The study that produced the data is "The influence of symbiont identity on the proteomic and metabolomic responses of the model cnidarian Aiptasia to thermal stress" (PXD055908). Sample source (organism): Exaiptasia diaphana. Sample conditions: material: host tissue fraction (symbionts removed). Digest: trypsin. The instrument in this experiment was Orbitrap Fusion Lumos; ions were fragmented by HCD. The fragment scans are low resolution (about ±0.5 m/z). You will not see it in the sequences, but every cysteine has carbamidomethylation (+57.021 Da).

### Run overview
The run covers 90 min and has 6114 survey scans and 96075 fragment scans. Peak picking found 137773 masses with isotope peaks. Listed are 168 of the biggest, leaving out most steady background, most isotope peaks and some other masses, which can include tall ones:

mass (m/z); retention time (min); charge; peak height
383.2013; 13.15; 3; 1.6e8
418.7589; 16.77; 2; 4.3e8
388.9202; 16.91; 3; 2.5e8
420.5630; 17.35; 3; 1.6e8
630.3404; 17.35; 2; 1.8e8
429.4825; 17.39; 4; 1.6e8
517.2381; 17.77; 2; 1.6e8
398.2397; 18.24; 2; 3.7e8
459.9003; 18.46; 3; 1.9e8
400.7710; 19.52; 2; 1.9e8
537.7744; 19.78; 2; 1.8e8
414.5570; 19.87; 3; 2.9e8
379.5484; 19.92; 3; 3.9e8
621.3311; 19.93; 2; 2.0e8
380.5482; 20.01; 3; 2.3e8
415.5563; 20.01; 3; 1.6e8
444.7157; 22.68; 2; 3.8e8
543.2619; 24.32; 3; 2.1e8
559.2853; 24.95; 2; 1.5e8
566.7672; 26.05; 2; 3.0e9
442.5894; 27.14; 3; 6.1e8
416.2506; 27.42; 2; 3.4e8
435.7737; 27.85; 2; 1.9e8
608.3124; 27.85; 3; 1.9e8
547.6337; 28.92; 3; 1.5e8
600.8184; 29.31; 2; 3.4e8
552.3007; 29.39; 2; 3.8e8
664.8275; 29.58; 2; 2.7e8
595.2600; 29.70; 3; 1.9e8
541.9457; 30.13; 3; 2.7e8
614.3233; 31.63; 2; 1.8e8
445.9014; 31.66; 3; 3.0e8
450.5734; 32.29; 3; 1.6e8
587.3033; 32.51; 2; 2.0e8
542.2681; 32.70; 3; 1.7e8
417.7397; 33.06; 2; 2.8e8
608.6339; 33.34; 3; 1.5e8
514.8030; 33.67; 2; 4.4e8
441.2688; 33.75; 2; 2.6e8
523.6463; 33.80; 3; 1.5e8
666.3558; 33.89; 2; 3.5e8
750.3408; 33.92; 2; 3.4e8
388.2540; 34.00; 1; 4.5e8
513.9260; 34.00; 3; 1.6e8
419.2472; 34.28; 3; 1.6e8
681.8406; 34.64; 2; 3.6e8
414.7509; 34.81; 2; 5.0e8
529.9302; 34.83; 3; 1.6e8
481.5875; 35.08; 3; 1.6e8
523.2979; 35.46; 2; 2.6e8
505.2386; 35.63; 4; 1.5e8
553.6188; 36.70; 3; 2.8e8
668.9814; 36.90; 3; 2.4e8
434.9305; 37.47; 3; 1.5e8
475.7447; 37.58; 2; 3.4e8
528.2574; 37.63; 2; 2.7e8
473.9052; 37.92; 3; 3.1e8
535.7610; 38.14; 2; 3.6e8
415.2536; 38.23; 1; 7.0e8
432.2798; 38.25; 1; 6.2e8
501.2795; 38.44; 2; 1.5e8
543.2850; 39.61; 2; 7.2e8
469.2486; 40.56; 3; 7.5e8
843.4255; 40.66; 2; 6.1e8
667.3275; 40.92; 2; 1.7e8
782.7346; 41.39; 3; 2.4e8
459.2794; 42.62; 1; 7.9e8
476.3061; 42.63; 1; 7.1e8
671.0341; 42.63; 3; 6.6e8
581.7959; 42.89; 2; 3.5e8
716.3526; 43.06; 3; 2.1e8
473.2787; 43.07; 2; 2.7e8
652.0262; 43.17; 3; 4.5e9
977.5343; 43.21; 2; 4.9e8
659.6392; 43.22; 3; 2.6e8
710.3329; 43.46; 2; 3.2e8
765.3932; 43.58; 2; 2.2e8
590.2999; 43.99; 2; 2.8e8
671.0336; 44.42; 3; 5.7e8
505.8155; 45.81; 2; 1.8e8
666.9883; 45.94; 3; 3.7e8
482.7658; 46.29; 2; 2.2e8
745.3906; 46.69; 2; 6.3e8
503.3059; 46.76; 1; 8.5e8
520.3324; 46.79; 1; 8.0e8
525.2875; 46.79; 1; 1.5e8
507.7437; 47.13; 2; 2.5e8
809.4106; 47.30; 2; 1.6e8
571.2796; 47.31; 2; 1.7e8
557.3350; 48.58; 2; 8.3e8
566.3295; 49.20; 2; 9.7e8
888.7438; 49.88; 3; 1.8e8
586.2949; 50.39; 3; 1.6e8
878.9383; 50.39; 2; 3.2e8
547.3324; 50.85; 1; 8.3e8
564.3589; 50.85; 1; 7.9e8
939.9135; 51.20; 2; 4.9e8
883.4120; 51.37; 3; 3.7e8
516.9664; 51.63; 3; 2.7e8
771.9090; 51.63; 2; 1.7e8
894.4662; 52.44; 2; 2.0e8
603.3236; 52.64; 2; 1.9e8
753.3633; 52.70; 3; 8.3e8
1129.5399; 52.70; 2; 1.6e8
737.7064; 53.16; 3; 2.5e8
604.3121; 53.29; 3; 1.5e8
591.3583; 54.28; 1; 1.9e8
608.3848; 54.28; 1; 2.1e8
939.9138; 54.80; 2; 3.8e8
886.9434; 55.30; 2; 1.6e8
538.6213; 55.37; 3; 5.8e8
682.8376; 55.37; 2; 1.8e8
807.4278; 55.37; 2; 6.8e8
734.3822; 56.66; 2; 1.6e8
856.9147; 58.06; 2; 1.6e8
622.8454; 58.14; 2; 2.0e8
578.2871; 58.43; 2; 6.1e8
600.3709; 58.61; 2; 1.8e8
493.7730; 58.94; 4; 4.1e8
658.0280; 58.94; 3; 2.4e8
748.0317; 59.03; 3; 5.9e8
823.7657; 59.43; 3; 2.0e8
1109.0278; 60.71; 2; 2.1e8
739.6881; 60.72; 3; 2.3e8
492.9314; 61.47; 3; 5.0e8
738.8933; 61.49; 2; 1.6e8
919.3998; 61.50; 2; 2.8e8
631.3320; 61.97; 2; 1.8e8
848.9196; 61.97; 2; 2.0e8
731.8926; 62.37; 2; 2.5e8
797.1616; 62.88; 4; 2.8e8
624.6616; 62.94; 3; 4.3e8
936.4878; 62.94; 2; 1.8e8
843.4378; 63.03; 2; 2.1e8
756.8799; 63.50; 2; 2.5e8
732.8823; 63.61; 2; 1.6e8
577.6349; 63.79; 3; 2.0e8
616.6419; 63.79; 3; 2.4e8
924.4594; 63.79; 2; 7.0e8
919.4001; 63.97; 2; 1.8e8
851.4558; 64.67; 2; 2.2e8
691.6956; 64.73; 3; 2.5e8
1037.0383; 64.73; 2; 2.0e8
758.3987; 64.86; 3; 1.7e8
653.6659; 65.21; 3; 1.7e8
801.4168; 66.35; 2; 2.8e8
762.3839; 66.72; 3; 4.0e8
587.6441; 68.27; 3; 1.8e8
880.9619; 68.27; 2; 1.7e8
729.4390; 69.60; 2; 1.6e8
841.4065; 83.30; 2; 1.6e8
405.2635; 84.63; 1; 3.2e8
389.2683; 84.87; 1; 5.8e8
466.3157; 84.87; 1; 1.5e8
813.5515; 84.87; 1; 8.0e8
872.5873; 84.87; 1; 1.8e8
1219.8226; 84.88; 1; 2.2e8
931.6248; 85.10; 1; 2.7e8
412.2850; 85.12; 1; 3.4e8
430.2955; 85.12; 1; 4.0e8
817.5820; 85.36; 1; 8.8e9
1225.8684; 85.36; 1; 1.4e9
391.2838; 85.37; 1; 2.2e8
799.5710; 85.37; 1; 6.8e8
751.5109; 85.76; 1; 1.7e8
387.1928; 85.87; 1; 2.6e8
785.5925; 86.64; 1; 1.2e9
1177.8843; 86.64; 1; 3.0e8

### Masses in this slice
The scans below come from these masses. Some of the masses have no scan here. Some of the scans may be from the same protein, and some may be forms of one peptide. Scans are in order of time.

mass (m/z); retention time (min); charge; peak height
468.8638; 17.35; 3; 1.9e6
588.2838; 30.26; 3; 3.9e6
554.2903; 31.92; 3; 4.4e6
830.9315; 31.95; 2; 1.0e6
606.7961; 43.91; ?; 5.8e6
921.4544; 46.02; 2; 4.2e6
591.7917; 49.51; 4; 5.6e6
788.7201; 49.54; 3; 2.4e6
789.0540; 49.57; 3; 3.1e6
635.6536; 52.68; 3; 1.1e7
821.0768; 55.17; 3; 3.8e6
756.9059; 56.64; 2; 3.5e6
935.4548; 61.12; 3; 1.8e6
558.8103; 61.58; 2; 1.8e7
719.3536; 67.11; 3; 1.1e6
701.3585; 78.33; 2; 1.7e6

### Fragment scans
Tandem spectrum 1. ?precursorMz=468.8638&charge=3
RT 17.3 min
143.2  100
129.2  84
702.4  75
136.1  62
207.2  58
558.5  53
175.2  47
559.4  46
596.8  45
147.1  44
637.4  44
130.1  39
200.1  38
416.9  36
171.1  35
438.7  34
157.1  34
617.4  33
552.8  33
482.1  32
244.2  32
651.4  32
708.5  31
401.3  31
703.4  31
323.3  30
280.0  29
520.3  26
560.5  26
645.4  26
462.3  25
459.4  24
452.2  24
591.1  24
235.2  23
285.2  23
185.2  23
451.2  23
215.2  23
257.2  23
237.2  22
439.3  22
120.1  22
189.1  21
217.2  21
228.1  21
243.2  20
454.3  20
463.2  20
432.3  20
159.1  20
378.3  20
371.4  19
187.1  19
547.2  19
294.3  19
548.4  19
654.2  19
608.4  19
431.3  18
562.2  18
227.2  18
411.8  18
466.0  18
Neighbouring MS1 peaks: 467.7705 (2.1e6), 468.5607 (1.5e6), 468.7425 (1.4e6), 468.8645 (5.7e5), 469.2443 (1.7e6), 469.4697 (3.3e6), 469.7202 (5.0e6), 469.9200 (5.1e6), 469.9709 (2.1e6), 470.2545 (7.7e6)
ID: GICTDDKCCFK as its M+1 isotope (near certain, 99%)
Source protein: ADAM10 endopeptidase (A0A913X4R2)
Fragment ions:
143.2  100 <a2>
129.2  84 <y1-H2O>
702.4  75 <unknown>
136.1  62 <unknown>
207.2  58 <unknown>
558.5  53 <unknown>
175.2  47 <unknown>
559.4  46 <unknown>
596.8  45 <unknown>
147.1  44 <y1>
637.4  44 <unknown>
130.1  39 <unknown>
200.1  38 <unknown>
416.9  36 <unknown>
171.1  35 <b2>
438.7  34 <unknown>
157.1  34 <unknown>
617.4  33 <y9²⁺>
552.8  33 <unknown>
482.1  32 <unknown>
244.2  32 <unknown>
651.4  32 <unknown>
708.5  31 <unknown>
401.3  31 <unknown>
703.4  31 <unknown>
323.3  30 <unknown>
280.0  29 <unknown>
520.3  26 <unknown>
560.5  26 <unknown>
645.4  26 <unknown>
462.3  25 <unknown>
459.4  24 <unknown>
452.2  24 <unknown>
591.1  24 <unknown>
235.2  23 <unknown>
285.2  23 <unknown>
185.2  23 <unknown>
451.2  23 <unknown>
215.2  23 <unknown>
257.2  23 <unknown>
237.2  22 <unknown>
439.3  22 <unknown>
120.1  22 <immonium F>
189.1  21 <unknown>
217.2  21 <unknown>
228.1  21 <unknown>
243.2  20 <unknown>
454.3  20 <y3>
463.2  20 <unknown>
432.3  20 <b4>
159.1  20 <unknown>
378.3  20 <unknown>
371.4  19 <unknown>
187.1  19 <unknown>
547.2  19 <b5>
294.3  19 <y2>
548.4  19 <unknown>
654.2  19 <unknown>
608.4  19 <unknown>
431.3  18 <unknown>
562.2  18 <unknown>
227.2  18 <unknown>
411.8  18 <unknown>
466.0  18 <unknown>

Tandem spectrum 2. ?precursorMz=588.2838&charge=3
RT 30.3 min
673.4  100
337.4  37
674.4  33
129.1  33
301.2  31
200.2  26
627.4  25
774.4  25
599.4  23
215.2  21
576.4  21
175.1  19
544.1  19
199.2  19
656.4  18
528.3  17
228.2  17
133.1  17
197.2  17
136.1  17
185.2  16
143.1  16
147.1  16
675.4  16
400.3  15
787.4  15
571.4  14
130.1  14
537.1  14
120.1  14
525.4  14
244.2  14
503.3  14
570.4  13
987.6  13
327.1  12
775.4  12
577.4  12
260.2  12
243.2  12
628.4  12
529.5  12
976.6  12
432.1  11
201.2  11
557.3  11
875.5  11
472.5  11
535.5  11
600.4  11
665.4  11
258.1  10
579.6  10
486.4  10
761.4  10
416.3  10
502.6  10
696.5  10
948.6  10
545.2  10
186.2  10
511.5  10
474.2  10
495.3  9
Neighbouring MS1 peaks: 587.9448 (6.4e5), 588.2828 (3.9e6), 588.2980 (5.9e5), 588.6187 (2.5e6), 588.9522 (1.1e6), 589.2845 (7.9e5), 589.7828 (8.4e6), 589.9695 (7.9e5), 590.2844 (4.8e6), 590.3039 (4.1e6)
ID: YHVQVCTTTPCQLR (near certain, 99%)
Source protein: NADH dehydrogenase [ubiquinone] flavoprotein 2, mitochondrial (A0A913WUM1)
Fragment ions:
673.4  100 <y5>
337.4  37 <y5²⁺>
674.4  33 <unknown>
129.1  33 <unknown>
301.2  31 <b2>
200.2  26 <unknown>
627.4  25 <b5>
774.4  25 <y6>
599.4  23 <a5>
215.2  21 <unknown>
576.4  21 <y4>
175.1  19 <y1>
544.1  19 <unknown>
199.2  19 <unknown>
656.4  18 <y5-NH3>
528.3  17 <b4>
228.2  17 <unknown>
133.1  17 <unknown>
197.2  17 <unknown>
136.1  17 <immonium Y>
185.2  16 <unknown>
143.1  16 <unknown>
147.1  16 <unknown>
675.4  16 <unknown>
400.3  15 <b3>
787.4  15 <b6>
571.4  14 <unknown>
130.1  14 <unknown>
537.1  14 <unknown>
120.1  14 <unknown>
525.4  14 <unknown>
244.2  14 <unknown>
503.3  14 <unknown>
570.4  13 <unknown>
987.6  13 <unknown>
327.1  12 <unknown>
775.4  12 <y6+i>
577.4  12 <unknown>
260.2  12 <unknown>
243.2  12 <unknown>
628.4  12 <b5+i>
529.5  12 <unknown>
976.6  12 <y8>
432.1  11 <unknown>
201.2  11 <unknown>
557.3  11 <unknown>
875.5  11 <y7>
472.5  11 <unknown>
535.5  11 <unknown>
600.4  11 <unknown>
665.4  11 <unknown>
258.1  10 <unknown>
579.6  10 <unknown>
486.4  10 <b8-H2O²⁺>
761.4  10 <unknown>
416.3  10 <y3>
502.6  10 <unknown>
696.5  10 <unknown>
948.6  10 <unknown>
545.2  10 <unknown>
186.2  10 <unknown>
511.5  10 <unknown>
474.2  10 <unknown>
495.3  9 <b8²⁺>

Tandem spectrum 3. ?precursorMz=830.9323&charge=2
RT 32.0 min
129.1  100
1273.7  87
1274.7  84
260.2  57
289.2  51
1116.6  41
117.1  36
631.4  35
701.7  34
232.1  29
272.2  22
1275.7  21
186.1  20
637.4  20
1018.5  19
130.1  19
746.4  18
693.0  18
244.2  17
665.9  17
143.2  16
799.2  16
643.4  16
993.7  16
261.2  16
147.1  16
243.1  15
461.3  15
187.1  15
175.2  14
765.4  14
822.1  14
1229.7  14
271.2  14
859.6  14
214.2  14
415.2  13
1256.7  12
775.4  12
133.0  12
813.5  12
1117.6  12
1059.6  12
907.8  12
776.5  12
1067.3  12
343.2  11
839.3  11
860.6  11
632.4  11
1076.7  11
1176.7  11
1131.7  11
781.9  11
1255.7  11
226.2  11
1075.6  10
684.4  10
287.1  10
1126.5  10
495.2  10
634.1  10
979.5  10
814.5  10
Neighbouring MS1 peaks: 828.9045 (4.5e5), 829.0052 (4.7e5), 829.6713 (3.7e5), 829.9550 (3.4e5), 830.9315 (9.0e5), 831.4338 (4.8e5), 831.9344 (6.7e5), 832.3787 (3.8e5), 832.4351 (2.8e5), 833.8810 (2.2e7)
ID: VCKPTSEIDGINSLK (near certain, 99%)
Source protein: ADAM10 endopeptidase (A0A913X4R2)
Fragment ions:
129.1  100 <y1-H2O>
1273.7  87 <y12>
1274.7  84 <y12+i>
260.2  57 <b2 or y2>
289.2  51 <unknown>
1116.6  41 <unknown>
117.1  36 <unknown>
631.4  35 <y6>
701.7  34 <y13²⁺ or b13²⁺>
232.1  29 <a2>
272.2  22 <unknown>
1275.7  21 <unknown>
186.1  20 <unknown>
637.4  20 <y12²⁺>
1018.5  19 <unknown>
130.1  19 <unknown>
746.4  18 <y7>
693.0  18 <unknown>
244.2  17 <unknown>
665.9  17 <unknown>
143.2  16 <unknown>
799.2  16 <unknown>
643.4  16 <unknown>
993.7  16 <unknown>
261.2  16 <unknown>
147.1  16 <y1>
243.1  15 <unknown>
461.3  15 <y4>
187.1  15 <unknown>
175.2  14 <unknown>
765.4  14 <unknown>
822.1  14 <prec-H2O²⁺>
1229.7  14 <unknown>
271.2  14 <unknown>
859.6  14 <y8>
214.2  14 <unknown>
415.2  13 <unknown>
1256.7  12 <y12-NH3>
775.4  12 <unknown>
133.0  12 <unknown>
813.5  12 <unknown>
1117.6  12 <unknown>
1059.6  12 <a10>
907.8  12 <unknown>
776.5  12 <unknown>
1067.3  12 <unknown>
343.2  11 <unknown>
839.3  11 <unknown>
860.6  11 <unknown>
632.4  11 <y6+i>
1076.7  11 <unknown>
1176.7  11 <y11>
1131.7  11 <unknown>
781.9  11 <unknown>
1255.7  11 <y12-H2O>
226.2  11 <unknown>
1075.6  10 <y10>
684.4  10 <unknown>
287.1  10 <unknown>
1126.5  10 <unknown>
495.2  10 <unknown>
634.1  10 <unknown>
979.5  10 <unknown>
814.5  10 <unknown>

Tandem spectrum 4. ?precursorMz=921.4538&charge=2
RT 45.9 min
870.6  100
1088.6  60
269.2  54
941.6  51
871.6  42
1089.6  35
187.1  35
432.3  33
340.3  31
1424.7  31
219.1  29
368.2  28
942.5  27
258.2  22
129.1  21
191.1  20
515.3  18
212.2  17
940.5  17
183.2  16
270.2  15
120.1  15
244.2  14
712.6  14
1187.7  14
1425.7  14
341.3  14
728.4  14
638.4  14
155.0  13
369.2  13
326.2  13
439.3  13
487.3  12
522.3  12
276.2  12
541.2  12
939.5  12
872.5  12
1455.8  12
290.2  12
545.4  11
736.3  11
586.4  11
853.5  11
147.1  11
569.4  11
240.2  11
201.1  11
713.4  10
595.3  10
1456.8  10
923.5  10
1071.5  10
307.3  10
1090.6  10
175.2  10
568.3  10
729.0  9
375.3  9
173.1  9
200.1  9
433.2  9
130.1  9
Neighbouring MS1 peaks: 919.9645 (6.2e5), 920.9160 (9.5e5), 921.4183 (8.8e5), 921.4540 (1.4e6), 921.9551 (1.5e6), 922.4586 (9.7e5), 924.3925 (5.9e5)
ID: EAGEPGNVFAPNNIGVEK (near certain, 99%)
Source protein: ADAM10 endopeptidase (A0A913X4R2)
Fragment ions:
870.6  100 <y8>
1088.6  60 <y10>
269.2  54 <unknown>
941.6  51 <y9>
871.6  42 <y8+i>
1089.6  35 <y10+i>
187.1  35 <unknown>
432.3  33 <y4>
340.3  31 <unknown>
1424.7  31 <unknown>
219.1  29 <unknown>
368.2  28 <unknown>
942.5  27 <y9+i>
258.2  22 <b3>
129.1  21 <y1-H2O>
191.1  20 <unknown>
515.3  18 <unknown>
212.2  17 <unknown>
940.5  17 <unknown>
183.2  16 <b2-H2O>
270.2  15 <unknown>
120.1  15 <immonium F>
244.2  14 <unknown>
712.6  14 <unknown>
1187.7  14 <y11>
1425.7  14 <unknown>
341.3  14 <unknown>
728.4  14 <y14²⁺>
638.4  14 <b7-NH3>
155.0  13 <unknown>
369.2  13 <unknown>
326.2  13 <unknown>
439.3  13 <unknown>
487.3  12 <unknown>
522.3  12 <unknown>
276.2  12 <y2>
541.2  12 <b6>
939.5  12 <unknown>
872.5  12 <unknown>
1455.8  12 <y14>
290.2  12 <unknown>
545.4  11 <y5>
736.3  11 <b8-H2O>
586.4  11 <unknown>
853.5  11 <y8-NH3>
147.1  11 <y1>
569.4  11 <unknown>
240.2  11 <b3-H2O>
201.1  11 <b2>
713.4  10 <unknown>
595.3  10 <unknown>
1456.8  10 <y14+i>
923.5  10 <y9-H2O>
1071.5  10 <unknown>
307.3  10 <unknown>
1090.6  10 <unknown>
175.2  10 <unknown>
568.3  10 <unknown>
729.0  9 <unknown>
375.3  9 <y3>
173.1  9 <a2>
200.1  9 <unknown>
433.2  9 <y4+i>
130.1  9 <unknown>

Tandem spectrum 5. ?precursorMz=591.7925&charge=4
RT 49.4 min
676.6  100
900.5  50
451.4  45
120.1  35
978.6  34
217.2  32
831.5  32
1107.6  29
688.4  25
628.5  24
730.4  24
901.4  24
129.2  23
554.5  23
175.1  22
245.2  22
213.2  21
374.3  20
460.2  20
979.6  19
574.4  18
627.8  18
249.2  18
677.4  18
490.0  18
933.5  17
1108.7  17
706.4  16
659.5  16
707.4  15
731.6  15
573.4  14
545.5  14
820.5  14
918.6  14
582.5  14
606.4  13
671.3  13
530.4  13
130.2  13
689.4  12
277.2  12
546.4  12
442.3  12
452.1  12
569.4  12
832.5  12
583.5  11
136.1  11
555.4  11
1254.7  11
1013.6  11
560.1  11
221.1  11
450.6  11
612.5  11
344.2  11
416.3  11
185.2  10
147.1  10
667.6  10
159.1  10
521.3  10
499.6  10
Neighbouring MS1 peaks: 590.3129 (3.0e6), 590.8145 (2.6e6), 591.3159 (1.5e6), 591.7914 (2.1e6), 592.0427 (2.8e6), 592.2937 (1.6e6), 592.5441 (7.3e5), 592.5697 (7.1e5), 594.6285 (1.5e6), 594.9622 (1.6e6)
ID: DSEKNNPDIPFEFTAENLKR (near certain, 99%)
Source protein: NADH dehydrogenase [ubiquinone] flavoprotein 2, mitochondrial (A0A913WUM1)
Fragment ions:
676.6  100 <y11²⁺>
900.5  50 <b8>
451.4  45 <y11³⁺>
120.1  35 <immonium F>
978.6  34 <y8>
217.2  32 <unknown>
831.5  32 <y7>
1107.6  29 <y9>
688.4  25 <b6>
628.5  24 <unknown>
730.4  24 <y6>
901.4  24 <b8+i>
129.2  23 <unknown>
554.5  23 <y9²⁺>
175.1  22 <y1>
245.2  22 <unknown>
213.2  21 <unknown>
374.3  20 <unknown>
460.2  20 <b4>
979.6  19 <y8+i>
574.4  18 <b5>
627.8  18 <y10²⁺>
249.2  18 <unknown>
677.4  18 <unknown>
490.0  18 <y8²⁺>
933.5  17 <unknown>
1108.7  17 <y9+i>
706.4  16 <unknown>
659.5  16 <y5>
707.4  15 <unknown>
731.6  15 <y6+i>
573.4  14 <unknown>
545.5  14 <unknown>
820.5  14 <unknown>
918.6  14 <unknown>
582.5  14 <unknown>
606.4  13 <unknown>
671.3  13 <b6-NH3>
530.4  13 <y4>
130.2  13 <unknown>
689.4  12 <b6+i>
277.2  12 <unknown>
546.4  12 <unknown>
442.3  12 <unknown>
452.1  12 <unknown>
569.4  12 <unknown>
832.5  12 <y7+i>
583.5  11 <unknown>
136.1  11 <unknown>
555.4  11 <unknown>
1254.7  11 <y10>
1013.6  11 <b9>
560.1  11 <unknown>
221.1  11 <unknown>
450.6  11 <unknown>
612.5  11 <unknown>
344.2  11 <unknown>
416.3  11 <y3>
185.2  10 <b2-H2O>
147.1  10 <unknown>
667.6  10 <unknown>
159.1  10 <unknown>
521.3  10 <unknown>
499.6  10 <unknown>

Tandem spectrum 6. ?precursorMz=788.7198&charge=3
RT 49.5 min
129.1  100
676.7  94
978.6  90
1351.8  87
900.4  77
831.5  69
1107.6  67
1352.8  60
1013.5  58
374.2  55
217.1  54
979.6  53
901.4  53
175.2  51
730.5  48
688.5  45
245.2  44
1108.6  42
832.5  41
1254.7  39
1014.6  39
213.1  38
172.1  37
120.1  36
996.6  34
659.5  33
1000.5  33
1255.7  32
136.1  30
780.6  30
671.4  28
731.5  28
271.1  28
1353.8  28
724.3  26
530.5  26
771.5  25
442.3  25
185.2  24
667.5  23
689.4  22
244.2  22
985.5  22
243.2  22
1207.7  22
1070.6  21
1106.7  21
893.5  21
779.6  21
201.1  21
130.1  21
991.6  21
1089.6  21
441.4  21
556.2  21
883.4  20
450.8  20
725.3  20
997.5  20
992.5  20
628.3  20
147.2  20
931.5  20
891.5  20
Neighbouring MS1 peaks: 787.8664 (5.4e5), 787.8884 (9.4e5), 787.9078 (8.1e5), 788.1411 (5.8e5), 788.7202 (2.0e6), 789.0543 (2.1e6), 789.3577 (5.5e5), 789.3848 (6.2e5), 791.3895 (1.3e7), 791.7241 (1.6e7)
The same neutral mass as scan 5, in a different charge state and at about the same time. Recurring here: that scan's y5, y6, y7, y8, y9, y10, y10²⁺ and y11²⁺.
ID: DSEKNNPDIPFEFTAENLKR (near certain, 99%)
Source protein: NADH dehydrogenase [ubiquinone] flavoprotein 2, mitochondrial (A0A913WUM1)
Fragment ions:
129.1  100 <unknown>
676.7  94 <y11²⁺>
978.6  90 <y8>
1351.8  87 <y11>
900.4  77 <b8>
831.5  69 <y7>
1107.6  67 <y9>
1352.8  60 <y11+i>
1013.5  58 <b9>
374.2  55 <unknown>
217.1  54 <unknown>
979.6  53 <y8+i>
901.4  53 <b8+i>
175.2  51 <y1>
730.5  48 <y6>
688.5  45 <b6>
245.2  44 <unknown>
1108.6  42 <y9+i>
832.5  41 <y7+i>
1254.7  39 <y10>
1014.6  39 <b9+i>
213.1  38 <unknown>
172.1  37 <unknown>
120.1  36 <immonium F>
996.6  34 <unknown>
659.5  33 <y5>
1000.5  33 <unknown>
1255.7  32 <y10+i>
136.1  30 <unknown>
780.6  30 <unknown>
671.4  28 <b6-NH3>
731.5  28 <y6+i>
271.1  28 <unknown>
1353.8  28 <unknown>
724.3  26 <unknown>
530.5  26 <y4>
771.5  25 <unknown>
442.3  25 <unknown>
185.2  24 <b2-H2O>
667.5  23 <y11-H2O²⁺>
689.4  22 <b6+i>
244.2  22 <unknown>
985.5  22 <a9>
243.2  22 <unknown>
1207.7  22 <unknown>
1070.6  21 <unknown>
1106.7  21 <unknown>
893.5  21 <unknown>
779.6  21 <unknown>
201.1  21 <unknown>
130.1  21 <unknown>
991.6  21 <unknown>
1089.6  21 <y9-H2O>
441.4  21 <unknown>
556.2  21 <b5-H2O or b10²⁺>
883.4  20 <b8-NH3>
450.8  20 <b8²⁺>
725.3  20 <unknown>
997.5  20 <unknown>
992.5  20 <unknown>
628.3  20 <y10²⁺>
147.2  20 <unknown>
931.5  20 <unknown>
891.5  20 <unknown>

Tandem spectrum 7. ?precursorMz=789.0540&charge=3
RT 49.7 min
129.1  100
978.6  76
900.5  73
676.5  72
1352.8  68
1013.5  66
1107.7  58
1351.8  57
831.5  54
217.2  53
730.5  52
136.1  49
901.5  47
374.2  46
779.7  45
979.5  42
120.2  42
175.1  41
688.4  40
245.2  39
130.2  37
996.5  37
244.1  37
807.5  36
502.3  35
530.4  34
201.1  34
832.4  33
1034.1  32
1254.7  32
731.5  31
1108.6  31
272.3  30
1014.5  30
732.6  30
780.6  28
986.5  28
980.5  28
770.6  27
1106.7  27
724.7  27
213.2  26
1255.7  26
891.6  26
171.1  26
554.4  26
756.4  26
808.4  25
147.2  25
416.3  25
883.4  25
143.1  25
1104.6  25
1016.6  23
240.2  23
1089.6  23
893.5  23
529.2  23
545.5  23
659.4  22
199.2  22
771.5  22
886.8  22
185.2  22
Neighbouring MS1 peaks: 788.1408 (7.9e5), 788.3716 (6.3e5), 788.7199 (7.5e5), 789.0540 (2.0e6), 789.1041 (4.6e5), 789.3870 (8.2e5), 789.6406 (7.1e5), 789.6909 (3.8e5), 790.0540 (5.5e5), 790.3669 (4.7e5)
ID: DSEKNNPDIPFEFTAENLKR as its M+1 isotope (near certain, 99%)
Source protein: NADH dehydrogenase [ubiquinone] flavoprotein 2, mitochondrial (A0A913WUM1)
Fragment ions:
129.1  100 <unknown>
978.6  76 <y8>
900.5  73 <b8>
676.5  72 <y11²⁺>
1352.8  68 <unknown>
1013.5  66 <b9>
1107.7  58 <y9>
1351.8  57 <y11>
831.5  54 <y7>
217.2  53 <unknown>
730.5  52 <y6>
136.1  49 <unknown>
901.5  47 <b8+i>
374.2  46 <unknown>
779.7  45 <unknown>
979.5  42 <y8+i>
120.2  42 <immonium F>
175.1  41 <y1>
688.4  40 <b6>
245.2  39 <unknown>
130.2  37 <unknown>
996.5  37 <b9-NH3>
244.1  37 <unknown>
807.5  36 <unknown>
502.3  35 <unknown>
530.4  34 <y4>
201.1  34 <unknown>
832.4  33 <y7+i>
1034.1  32 <unknown>
1254.7  32 <y10>
731.5  31 <y6+i>
1108.6  31 <y9+i>
272.3  30 <unknown>
1014.5  30 <b9+i>
732.6  30 <unknown>
780.6  28 <unknown>
986.5  28 <unknown>
980.5  28 <unknown>
770.6  27 <unknown>
1106.7  27 <unknown>
724.7  27 <unknown>
213.2  26 <unknown>
1255.7  26 <y10+i>
891.6  26 <unknown>
171.1  26 <unknown>
554.4  26 <y9²⁺>
756.4  26 <unknown>
808.4  25 <unknown>
147.2  25 <unknown>
416.3  25 <y3>
883.4  25 <b8-NH3>
143.1  25 <unknown>
1104.6  25 <unknown>
1016.6  23 <unknown>
240.2  23 <unknown>
1089.6  23 <y9-H2O>
893.5  23 <unknown>
529.2  23 <unknown>
545.5  23 <unknown>
659.4  22 <y5>
199.2  22 <unknown>
771.5  22 <unknown>
886.8  22 <unknown>
185.2  22 <b2-H2O>

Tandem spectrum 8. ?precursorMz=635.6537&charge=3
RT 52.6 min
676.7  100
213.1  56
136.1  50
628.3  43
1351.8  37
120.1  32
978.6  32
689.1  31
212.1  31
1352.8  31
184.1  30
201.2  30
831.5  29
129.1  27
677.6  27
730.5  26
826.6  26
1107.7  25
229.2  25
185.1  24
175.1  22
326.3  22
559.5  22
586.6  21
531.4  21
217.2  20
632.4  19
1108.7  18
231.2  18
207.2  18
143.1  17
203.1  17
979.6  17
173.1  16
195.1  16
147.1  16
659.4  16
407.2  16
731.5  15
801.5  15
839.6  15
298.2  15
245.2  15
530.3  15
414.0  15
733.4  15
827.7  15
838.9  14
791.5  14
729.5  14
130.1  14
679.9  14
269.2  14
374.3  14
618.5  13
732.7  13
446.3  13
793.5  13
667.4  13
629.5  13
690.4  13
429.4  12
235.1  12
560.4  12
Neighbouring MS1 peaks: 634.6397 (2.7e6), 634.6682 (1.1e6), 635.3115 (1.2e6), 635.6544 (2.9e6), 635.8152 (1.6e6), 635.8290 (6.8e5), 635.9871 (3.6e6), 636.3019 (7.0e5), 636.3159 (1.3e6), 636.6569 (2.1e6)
Against scan 6, this peptide measures about 459.20 Da lighter. Recurring here: that scan's y5, y6, y7, y8, y9, y10²⁺, y11 and y11²⁺. Moved by the same mass: that scan's b6 to 229.2 (b2 here).
ID: NNPDIPFEFTAENLKR (near certain, 99%)
Source protein: NADH dehydrogenase [ubiquinone] flavoprotein 2, mitochondrial (A0A913WUM1)
Fragment ions:
676.7  100 <y11²⁺>
213.1  56 <unknown>
136.1  50 <unknown>
628.3  43 <y10²⁺>
1351.8  37 <y11>
120.1  32 <immonium F>
978.6  32 <y8>
689.1  31 <unknown>
212.1  31 <b2-NH3>
1352.8  31 <y11+i>
184.1  30 <unknown>
201.2  30 <a2>
831.5  29 <y7>
129.1  27 <unknown>
677.6  27 <unknown>
730.5  26 <y6>
826.6  26 <unknown>
1107.7  25 <y9>
229.2  25 <b2>
185.1  24 <unknown>
175.1  22 <y1>
326.3  22 <b3>
559.5  22 <unknown>
586.6  21 <unknown>
531.4  21 <unknown>
217.2  20 <unknown>
632.4  19 <unknown>
1108.7  18 <y9+i>
231.2  18 <unknown>
207.2  18 <unknown>
143.1  17 <unknown>
203.1  17 <unknown>
979.6  17 <y8+i>
173.1  16 <unknown>
195.1  16 <unknown>
147.1  16 <unknown>
659.4  16 <y5>
407.2  16 <unknown>
731.5  15 <y6+i>
801.5  15 <unknown>
839.6  15 <unknown>
298.2  15 <a3>
245.2  15 <unknown>
530.3  15 <y4>
414.0  15 <unknown>
733.4  15 <y12²⁺>
827.7  15 <unknown>
838.9  14 <y14²⁺>
791.5  14 <unknown>
729.5  14 <unknown>
130.1  14 <unknown>
679.9  14 <unknown>
269.2  14 <unknown>
374.3  14 <unknown>
618.5  13 <unknown>
732.7  13 <unknown>
446.3  13 <unknown>
793.5  13 <unknown>
667.4  13 <y11-H2O²⁺>
629.5  13 <unknown>
690.4  13 <unknown>
429.4  12 <unknown>
235.1  12 <unknown>
560.4  12 <unknown>

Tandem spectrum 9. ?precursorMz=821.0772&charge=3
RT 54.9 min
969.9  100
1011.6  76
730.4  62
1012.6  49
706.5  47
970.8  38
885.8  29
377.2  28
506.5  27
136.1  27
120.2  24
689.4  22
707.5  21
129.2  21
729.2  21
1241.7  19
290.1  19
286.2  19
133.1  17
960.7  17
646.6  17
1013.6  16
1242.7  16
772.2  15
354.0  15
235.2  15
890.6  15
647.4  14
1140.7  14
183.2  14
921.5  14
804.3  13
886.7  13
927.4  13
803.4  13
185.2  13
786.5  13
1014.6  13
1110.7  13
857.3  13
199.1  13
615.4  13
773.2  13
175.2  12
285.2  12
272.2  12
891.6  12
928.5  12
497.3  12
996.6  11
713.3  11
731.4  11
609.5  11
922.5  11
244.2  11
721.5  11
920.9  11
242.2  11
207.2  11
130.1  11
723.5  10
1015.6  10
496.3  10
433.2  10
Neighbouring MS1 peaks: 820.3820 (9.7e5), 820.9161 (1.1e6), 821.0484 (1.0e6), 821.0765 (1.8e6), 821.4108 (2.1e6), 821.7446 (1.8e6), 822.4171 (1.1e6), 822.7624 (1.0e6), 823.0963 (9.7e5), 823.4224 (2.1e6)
ID: FSCEPAGGLTSLTEPPKGPGFGVR (near certain, 99%)
Source protein: NADH dehydrogenase [ubiquinone] flavoprotein 2, mitochondrial (A0A913WUM1)
Fragment ions:
969.9  100 <y20²⁺>
1011.6  76 <y10>
730.4  62 <unknown>
1012.6  49 <y10+i>
706.5  47 <unknown>
970.8  38 <unknown>
885.8  29 <y18²⁺>
377.2  28 <b3-H2O>
506.5  27 <y10²⁺>
136.1  27 <unknown>
120.2  24 <immonium F>
689.4  22 <y7>
707.5  21 <unknown>
129.2  21 <unknown>
729.2  21 <unknown>
1241.7  19 <y12>
290.1  19 <unknown>
286.2  19 <unknown>
133.1  17 <unknown>
960.7  17 <unknown>
646.6  17 <unknown>
1013.6  16 <unknown>
1242.7  16 <y12+i>
772.2  15 <y15²⁺ or y23³⁺>
354.0  15 <unknown>
235.2  15 <b2>
890.6  15 <unknown>
647.4  14 <unknown>
1140.7  14 <y11>
183.2  14 <unknown>
921.5  14 <unknown>
804.3  13 <unknown>
886.7  13 <unknown>
927.4  13 <unknown>
803.4  13 <unknown>
185.2  13 <unknown>
786.5  13 <unknown>
1014.6  13 <unknown>
1110.7  13 <unknown>
857.3  13 <y17²⁺>
199.1  13 <unknown>
615.4  13 <y6-NH3>
773.2  13 <unknown>
175.2  12 <y1>
285.2  12 <unknown>
272.2  12 <unknown>
891.6  12 <unknown>
928.5  12 <unknown>
497.3  12 <unknown>
996.6  11 <unknown>
713.3  11 <unknown>
731.4  11 <unknown>
609.5  11 <unknown>
922.5  11 <unknown>
244.2  11 <unknown>
721.5  11 <y14²⁺>
920.9  11 <unknown>
242.2  11 <unknown>
207.2  11 <a2>
130.1  11 <unknown>
723.5  10 <unknown>
1015.6  10 <unknown>
496.3  10 <unknown>
433.2  10 <unknown>

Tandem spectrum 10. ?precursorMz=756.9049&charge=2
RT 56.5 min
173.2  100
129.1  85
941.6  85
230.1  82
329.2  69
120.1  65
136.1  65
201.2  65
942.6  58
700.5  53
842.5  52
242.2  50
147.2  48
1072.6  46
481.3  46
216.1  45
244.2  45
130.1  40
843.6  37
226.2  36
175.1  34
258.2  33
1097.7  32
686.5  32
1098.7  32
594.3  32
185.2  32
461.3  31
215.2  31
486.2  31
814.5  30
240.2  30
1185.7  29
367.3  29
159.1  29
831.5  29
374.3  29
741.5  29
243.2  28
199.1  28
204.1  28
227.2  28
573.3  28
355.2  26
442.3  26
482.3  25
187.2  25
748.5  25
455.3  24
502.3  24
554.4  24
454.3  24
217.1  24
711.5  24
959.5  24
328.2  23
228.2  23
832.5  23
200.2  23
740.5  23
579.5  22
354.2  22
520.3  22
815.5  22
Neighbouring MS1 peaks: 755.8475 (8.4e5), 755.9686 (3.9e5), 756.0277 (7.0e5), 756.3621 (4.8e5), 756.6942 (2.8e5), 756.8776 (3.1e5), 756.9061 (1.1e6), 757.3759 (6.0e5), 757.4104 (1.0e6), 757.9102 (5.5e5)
ID: SLNTGVVTFINYGK (near certain, 99%)
Source protein: ADAM10 endopeptidase (A0A913X4R2)
Fragment ions:
173.2  100 <a2>
129.1  85 <y1-H2O>
941.6  85 <y8>
230.1  82 <unknown>
329.2  69 <unknown>
120.1  65 <immonium F>
136.1  65 <immonium Y>
201.2  65 <b2>
942.6  58 <y8+i>
700.5  53 <unknown>
842.5  52 <y7>
242.2  50 <unknown>
147.2  48 <y1>
1072.6  46 <unknown>
481.3  46 <y4>
216.1  45 <unknown>
244.2  45 <unknown>
130.1  40 <unknown>
843.6  37 <unknown>
226.2  36 <unknown>
175.1  34 <unknown>
258.2  33 <unknown>
1097.7  32 <y10>
686.5  32 <unknown>
1098.7  32 <unknown>
594.3  32 <y5>
185.2  32 <unknown>
461.3  31 <unknown>
215.2  31 <unknown>
486.2  31 <unknown>
814.5  30 <unknown>
240.2  30 <unknown>
1185.7  29 <unknown>
367.3  29 <y3>
159.1  29 <unknown>
831.5  29 <unknown>
374.3  29 <unknown>
741.5  29 <y6>
243.2  28 <unknown>
199.1  28 <unknown>
204.1  28 <y2>
227.2  28 <unknown>
573.3  28 <unknown>
355.2  26 <unknown>
442.3  26 <unknown>
482.3  25 <unknown>
187.2  25 <y2-NH3>
748.5  25 <unknown>
455.3  24 <b5-H2O>
502.3  24 <unknown>
554.4  24 <b6-H2O>
454.3  24 <unknown>
217.1  24 <unknown>
711.5  24 <unknown>
959.5  24 <unknown>
328.2  23 <unknown>
228.2  23 <unknown>
832.5  23 <unknown>
200.2  23 <unknown>
740.5  23 <unknown>
579.5  22 <unknown>
354.2  22 <unknown>
520.3  22 <unknown>
815.5  22 <unknown>

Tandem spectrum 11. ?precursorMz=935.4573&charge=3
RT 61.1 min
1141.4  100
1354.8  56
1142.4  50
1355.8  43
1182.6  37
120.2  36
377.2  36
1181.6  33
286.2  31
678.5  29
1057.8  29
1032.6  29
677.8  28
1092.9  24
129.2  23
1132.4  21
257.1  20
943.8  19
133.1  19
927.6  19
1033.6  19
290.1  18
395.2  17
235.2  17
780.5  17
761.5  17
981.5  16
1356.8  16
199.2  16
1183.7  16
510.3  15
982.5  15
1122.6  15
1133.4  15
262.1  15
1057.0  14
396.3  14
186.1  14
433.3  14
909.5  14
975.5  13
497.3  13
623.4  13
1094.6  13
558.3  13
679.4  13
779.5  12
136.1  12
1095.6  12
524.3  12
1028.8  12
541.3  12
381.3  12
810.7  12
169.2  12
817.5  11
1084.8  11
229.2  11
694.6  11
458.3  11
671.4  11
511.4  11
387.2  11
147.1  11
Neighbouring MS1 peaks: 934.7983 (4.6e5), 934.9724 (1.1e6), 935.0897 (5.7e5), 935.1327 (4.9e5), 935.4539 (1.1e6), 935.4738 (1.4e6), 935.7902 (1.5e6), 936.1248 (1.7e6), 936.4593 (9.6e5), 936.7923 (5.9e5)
Against scan 9, this peptide measures about 343.14 Da heavier. The peaks in common include that scan's b2. Moved by the same mass, divided by the ion's charge: that scan's y7 to 1032.6 (y10 here), y10 to 1354.8 (y13 here), y10²⁺ to 677.8 (y13²⁺ here), y17²⁺ to 1028.8 (y20²⁺ here), y20²⁺ to 1141.4 (y23²⁺ here).
ID: FSCEPAGGLTSLTEPPKGPGFGVRDDL (very likely, 90%)
Source protein: NADH dehydrogenase [ubiquinone] flavoprotein 2, mitochondrial (A0A913WUM1)
Fragment ions:
1141.4  100 <y23²⁺>
1354.8  56 <y13>
1142.4  50 <unknown>
1355.8  43 <y13+i>
1182.6  37 <unknown>
120.2  36 <immonium F>
377.2  36 <b3-H2O>
1181.6  33 <unknown>
286.2  31 <unknown>
678.5  29 <unknown>
1057.8  29 <unknown>
1032.6  29 <y10>
677.8  28 <y13²⁺>
1092.9  24 <y22²⁺>
129.2  23 <unknown>
1132.4  21 <unknown>
257.1  20 <unknown>
943.8  19 <y18²⁺>
133.1  19 <unknown>
927.6  19 <unknown>
1033.6  19 <y10+i>
290.1  18 <unknown>
395.2  17 <b3>
235.2  17 <b2>
780.5  17 <unknown>
761.5  17 <unknown>
981.5  16 <unknown>
1356.8  16 <unknown>
199.2  16 <unknown>
1183.7  16 <unknown>
510.3  15 <unknown>
982.5  15 <unknown>
1122.6  15 <unknown>
1133.4  15 <unknown>
262.1  15 <unknown>
1057.0  14 <y21²⁺ or b21-H2O²⁺>
396.3  14 <unknown>
186.1  14 <unknown>
433.3  14 <unknown>
909.5  14 <unknown>
975.5  13 <y9>
497.3  13 <unknown>
623.4  13 <unknown>
1094.6  13 <b22²⁺>
558.3  13 <unknown>
679.4  13 <unknown>
779.5  12 <unknown>
136.1  12 <unknown>
1095.6  12 <unknown>
524.3  12 <b4>
1028.8  12 <y20²⁺>
541.3  12 <unknown>
381.3  12 <unknown>
810.7  12 <unknown>
169.2  12 <unknown>
817.5  11 <unknown>
1084.8  11 <unknown>
229.2  11 <y2-H2O>
694.6  11 <unknown>
458.3  11 <unknown>
671.4  11 <unknown>
511.4  11 <unknown>
387.2  11 <unknown>
147.1  11 <unknown>

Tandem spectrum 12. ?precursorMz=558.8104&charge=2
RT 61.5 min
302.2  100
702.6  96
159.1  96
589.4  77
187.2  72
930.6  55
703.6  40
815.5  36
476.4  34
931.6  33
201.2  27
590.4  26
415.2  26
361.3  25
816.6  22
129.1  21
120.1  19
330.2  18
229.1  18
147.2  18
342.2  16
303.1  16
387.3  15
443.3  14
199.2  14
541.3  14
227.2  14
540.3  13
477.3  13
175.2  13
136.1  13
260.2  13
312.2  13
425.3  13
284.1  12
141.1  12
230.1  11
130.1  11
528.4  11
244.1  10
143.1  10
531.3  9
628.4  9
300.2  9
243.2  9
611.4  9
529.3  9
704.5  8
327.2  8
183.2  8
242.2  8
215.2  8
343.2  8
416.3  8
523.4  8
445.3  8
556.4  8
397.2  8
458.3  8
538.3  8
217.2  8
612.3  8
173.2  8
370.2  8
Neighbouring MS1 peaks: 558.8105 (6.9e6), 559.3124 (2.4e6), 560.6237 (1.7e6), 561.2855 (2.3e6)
ID: DADLLLDTLK (near certain, 99%)
Source protein: NADH dehydrogenase [ubiquinone] flavoprotein 2, mitochondrial (A0A913WUM1)
Fragment ions:
302.2  100 <b3>
702.6  96 <y6>
159.1  96 <a2>
589.4  77 <y5>
187.2  72 <b2>
930.6  55 <y8>
703.6  40 <y6+i>
815.5  36 <y7>
476.4  34 <y4>
931.6  33 <y8+i>
201.2  27 <unknown>
590.4  26 <y5+i>
415.2  26 <b4>
361.3  25 <y3>
816.6  22 <y7+i>
129.1  21 <y1-H2O>
120.1  19 <unknown>
330.2  18 <unknown>
229.1  18 <unknown>
147.2  18 <y1>
342.2  16 <unknown>
303.1  16 <unknown>
387.3  15 <a4>
443.3  14 <unknown>
199.2  14 <unknown>
541.3  14 <unknown>
227.2  14 <unknown>
540.3  13 <unknown>
477.3  13 <y4+i>
175.2  13 <unknown>
136.1  13 <unknown>
260.2  13 <y2>
312.2  13 <unknown>
425.3  13 <unknown>
284.1  12 <b3-H2O>
141.1  12 <unknown>
230.1  11 <unknown>
130.1  11 <unknown>
528.4  11 <b5>
244.1  10 <unknown>
143.1  10 <unknown>
531.3  9 <unknown>
628.4  9 <unknown>
300.2  9 <unknown>
243.2  9 <y2-NH3>
611.4  9 <unknown>
529.3  9 <unknown>
704.5  8 <unknown>
327.2  8 <unknown>
183.2  8 <unknown>
242.2  8 <y2-H2O>
215.2  8 <unknown>
343.2  8 <unknown>
416.3  8 <b4+i>
523.4  8 <unknown>
445.3  8 <unknown>
556.4  8 <unknown>
397.2  8 <b4-H2O>
458.3  8 <y4-H2O>
538.3  8 <unknown>
217.2  8 <unknown>
612.3  8 <unknown>
173.2  8 <unknown>
370.2  8 <unknown>

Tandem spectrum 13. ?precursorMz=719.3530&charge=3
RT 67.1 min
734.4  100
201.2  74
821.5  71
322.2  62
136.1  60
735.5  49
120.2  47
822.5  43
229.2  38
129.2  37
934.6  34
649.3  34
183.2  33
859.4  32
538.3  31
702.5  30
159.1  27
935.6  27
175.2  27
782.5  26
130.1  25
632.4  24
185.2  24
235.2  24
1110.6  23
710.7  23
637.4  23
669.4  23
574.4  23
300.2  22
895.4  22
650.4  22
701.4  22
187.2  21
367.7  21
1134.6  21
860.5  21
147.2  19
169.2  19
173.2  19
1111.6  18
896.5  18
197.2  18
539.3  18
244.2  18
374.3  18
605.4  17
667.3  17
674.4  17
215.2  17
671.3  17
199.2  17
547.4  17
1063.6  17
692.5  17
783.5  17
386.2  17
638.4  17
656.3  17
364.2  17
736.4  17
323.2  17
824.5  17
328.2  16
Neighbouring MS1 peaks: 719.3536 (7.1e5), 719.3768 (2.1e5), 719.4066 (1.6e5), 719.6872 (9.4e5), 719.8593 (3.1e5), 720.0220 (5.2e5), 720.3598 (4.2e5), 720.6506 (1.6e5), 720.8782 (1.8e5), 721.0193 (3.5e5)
ID: WYNGQPIYAELSPVTDFR (near certain, 99%)
Source protein: Splicing factor U2af 38 kDa subunit (A0A913Y3H3)
Fragment ions:
734.4  100 <y6>
201.2  74 <unknown>
821.5  71 <y7>
322.2  62 <y2>
136.1  60 <immonium Y>
735.5  49 <y6+i>
120.2  47 <immonium F>
822.5  43 <y7+i>
229.2  38 <unknown>
129.2  37 <unknown>
934.6  34 <y8>
649.3  34 <b5>
183.2  33 <unknown>
859.4  32 <b7>
538.3  31 <y4>
702.5  30 <unknown>
159.1  27 <immonium W>
935.6  27 <unknown>
175.2  27 <y1>
782.5  26 <unknown>
130.1  25 <unknown>
632.4  24 <unknown>
185.2  24 <unknown>
235.2  24 <unknown>
1110.6  23 <unknown>
710.7  23 <unknown>
637.4  23 <y5>
669.4  23 <unknown>
574.4  23 <unknown>
300.2  22 <unknown>
895.4  22 <unknown>
650.4  22 <unknown>
701.4  22 <unknown>
187.2  21 <unknown>
367.7  21 <unknown>
1134.6  21 <y10>
860.5  21 <unknown>
147.2  19 <unknown>
169.2  19 <unknown>
173.2  19 <unknown>
1111.6  18 <unknown>
896.5  18 <unknown>
197.2  18 <unknown>
539.3  18 <unknown>
244.2  18 <unknown>
374.3  18 <unknown>
605.4  17 <unknown>
667.3  17 <unknown>
674.4  17 <unknown>
215.2  17 <unknown>
671.3  17 <unknown>
199.2  17 <unknown>
547.4  17 <b9²⁺>
1063.6  17 <y9>
692.5  17 <unknown>
783.5  17 <unknown>
386.2  17 <unknown>
638.4  17 <unknown>
656.3  17 <unknown>
364.2  17 <unknown>
736.4  17 <unknown>
323.2  17 <unknown>
824.5  17 <unknown>
328.2  16 <unknown>

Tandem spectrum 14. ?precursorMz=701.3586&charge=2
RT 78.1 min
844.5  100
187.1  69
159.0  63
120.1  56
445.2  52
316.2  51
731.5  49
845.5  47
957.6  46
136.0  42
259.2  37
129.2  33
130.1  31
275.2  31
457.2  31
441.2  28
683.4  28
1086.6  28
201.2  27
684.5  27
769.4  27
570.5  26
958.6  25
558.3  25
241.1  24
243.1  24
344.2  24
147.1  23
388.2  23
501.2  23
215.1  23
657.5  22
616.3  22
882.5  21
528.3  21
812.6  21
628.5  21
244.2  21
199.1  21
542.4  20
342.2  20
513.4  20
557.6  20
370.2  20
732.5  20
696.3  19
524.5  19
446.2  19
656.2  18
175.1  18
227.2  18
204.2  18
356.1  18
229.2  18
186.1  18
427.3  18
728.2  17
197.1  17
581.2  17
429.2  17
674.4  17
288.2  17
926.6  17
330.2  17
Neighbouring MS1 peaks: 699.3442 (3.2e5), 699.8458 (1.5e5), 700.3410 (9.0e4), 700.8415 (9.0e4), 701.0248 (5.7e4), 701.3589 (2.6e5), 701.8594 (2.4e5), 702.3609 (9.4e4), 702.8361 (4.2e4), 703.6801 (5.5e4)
ID: DAEEIIDDLIAGK (near certain, 99%)
Source protein: NADH dehydrogenase [ubiquinone] flavoprotein 2, mitochondrial (A0A913WUM1)
Fragment ions:
844.5  100 <y8>
187.1  69 <b2>
159.0  63 <a2>
120.1  56 <unknown>
445.2  52 <b4>
316.2  51 <b3>
731.5  49 <y7>
845.5  47 <y8+i>
957.6  46 <y9>
136.0  42 <unknown>
259.2  37 <unknown>
129.2  33 <y1-H2O>
130.1  31 <unknown>
275.2  31 <y3>
457.2  31 <unknown>
441.2  28 <unknown>
683.4  28 <unknown>
1086.6  28 <y10>
201.2  27 <unknown>
684.5  27 <unknown>
769.4  27 <unknown>
570.5  26 <unknown>
958.6  25 <y9+i>
558.3  25 <b5>
241.1  24 <unknown>
243.1  24 <unknown>
344.2  24 <unknown>
147.1  23 <y1>
388.2  23 <y4>
501.2  23 <unknown>
215.1  23 <unknown>
657.5  22 <unknown>
616.3  22 <unknown>
882.5  21 <unknown>
528.3  21 <unknown>
812.6  21 <unknown>
628.5  21 <unknown>
244.2  21 <unknown>
199.1  21 <unknown>
542.4  20 <unknown>
342.2  20 <unknown>
513.4  20 <unknown>
557.6  20 <unknown>
370.2  20 <unknown>
732.5  20 <y7+i>
696.3  19 <unknown>
524.5  19 <unknown>
446.2  19 <b4+i>
656.2  18 <unknown>
175.1  18 <unknown>
227.2  18 <unknown>
204.2  18 <y2>
356.1  18 <unknown>
229.2  18 <unknown>
186.1  18 <y2-H2O>
427.3  18 <b4-H2O>
728.2  17 <unknown>
197.1  17 <unknown>
581.2  17 <unknown>
429.2  17 <unknown>
674.4  17 <unknown>
288.2  17 <a3>
926.6  17 <unknown>
330.2  17 <unknown>

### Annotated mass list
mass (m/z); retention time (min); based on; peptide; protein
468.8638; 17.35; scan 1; GICTDDKCCFK as its M+1 isotope; ADAM10 endopeptidase (A0A913X4R2)
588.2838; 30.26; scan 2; YHVQVCTTTPCQLR; NADH dehydrogenase [ubiquinone] flavoprotein 2, mitochondrial (A0A913WUM1)
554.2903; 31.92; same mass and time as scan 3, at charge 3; VCKPTSEIDGINSLK; ADAM10 endopeptidase (A0A913X4R2)
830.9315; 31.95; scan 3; VCKPTSEIDGINSLK; ADAM10 endopeptidase (A0A913X4R2)
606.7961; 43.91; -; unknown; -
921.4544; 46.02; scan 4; EAGEPGNVFAPNNIGVEK; ADAM10 endopeptidase (A0A913X4R2)
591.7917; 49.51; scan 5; DSEKNNPDIPFEFTAENLKR; NADH dehydrogenase [ubiquinone] flavoprotein 2, mitochondrial (A0A913WUM1)
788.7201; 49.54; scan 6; DSEKNNPDIPFEFTAENLKR; NADH dehydrogenase [ubiquinone] flavoprotein 2, mitochondrial (A0A913WUM1)
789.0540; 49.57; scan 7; DSEKNNPDIPFEFTAENLKR as its M+1 isotope; NADH dehydrogenase [ubiquinone] flavoprotein 2, mitochondrial (A0A913WUM1)
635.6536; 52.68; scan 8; NNPDIPFEFTAENLKR; NADH dehydrogenase [ubiquinone] flavoprotein 2, mitochondrial (A0A913WUM1)
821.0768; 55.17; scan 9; FSCEPAGGLTSLTEPPKGPGFGVR; NADH dehydrogenase [ubiquinone] flavoprotein 2, mitochondrial (A0A913WUM1)
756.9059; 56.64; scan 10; SLNTGVVTFINYGK; ADAM10 endopeptidase (A0A913X4R2)
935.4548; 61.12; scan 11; FSCEPAGGLTSLTEPPKGPGFGVRDDL; NADH dehydrogenase [ubiquinone] flavoprotein 2, mitochondrial (A0A913WUM1)
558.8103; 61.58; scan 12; DADLLLDTLK; NADH dehydrogenase [ubiquinone] flavoprotein 2, mitochondrial (A0A913WUM1)
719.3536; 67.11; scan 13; WYNGQPIYAELSPVTDFR; Splicing factor U2af 38 kDa subunit (A0A913Y3H3)
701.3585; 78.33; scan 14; DAEEIIDDLIAGK; NADH dehydrogenase [ubiquinone] flavoprotein 2, mitochondrial (A0A913WUM1)

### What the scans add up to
- Scans 1, 3, 4 and 10: 4 peptides of ADAM10 endopeptidase (A0A913X4R2). These scans cover residues 135-152, 209-222, 293-303 and 461-475 of its 619 residues.
- Scans 2, 5, 6, 7, 8, 9, 11, 12 and 14: 7 peptides of NADH dehydrogenase [ubiquinone] flavoprotein 2, mitochondrial (A0A913WUM1). These scans cover residues 53-72, 141-164, 211-223 and 234-260 of its 260 residues.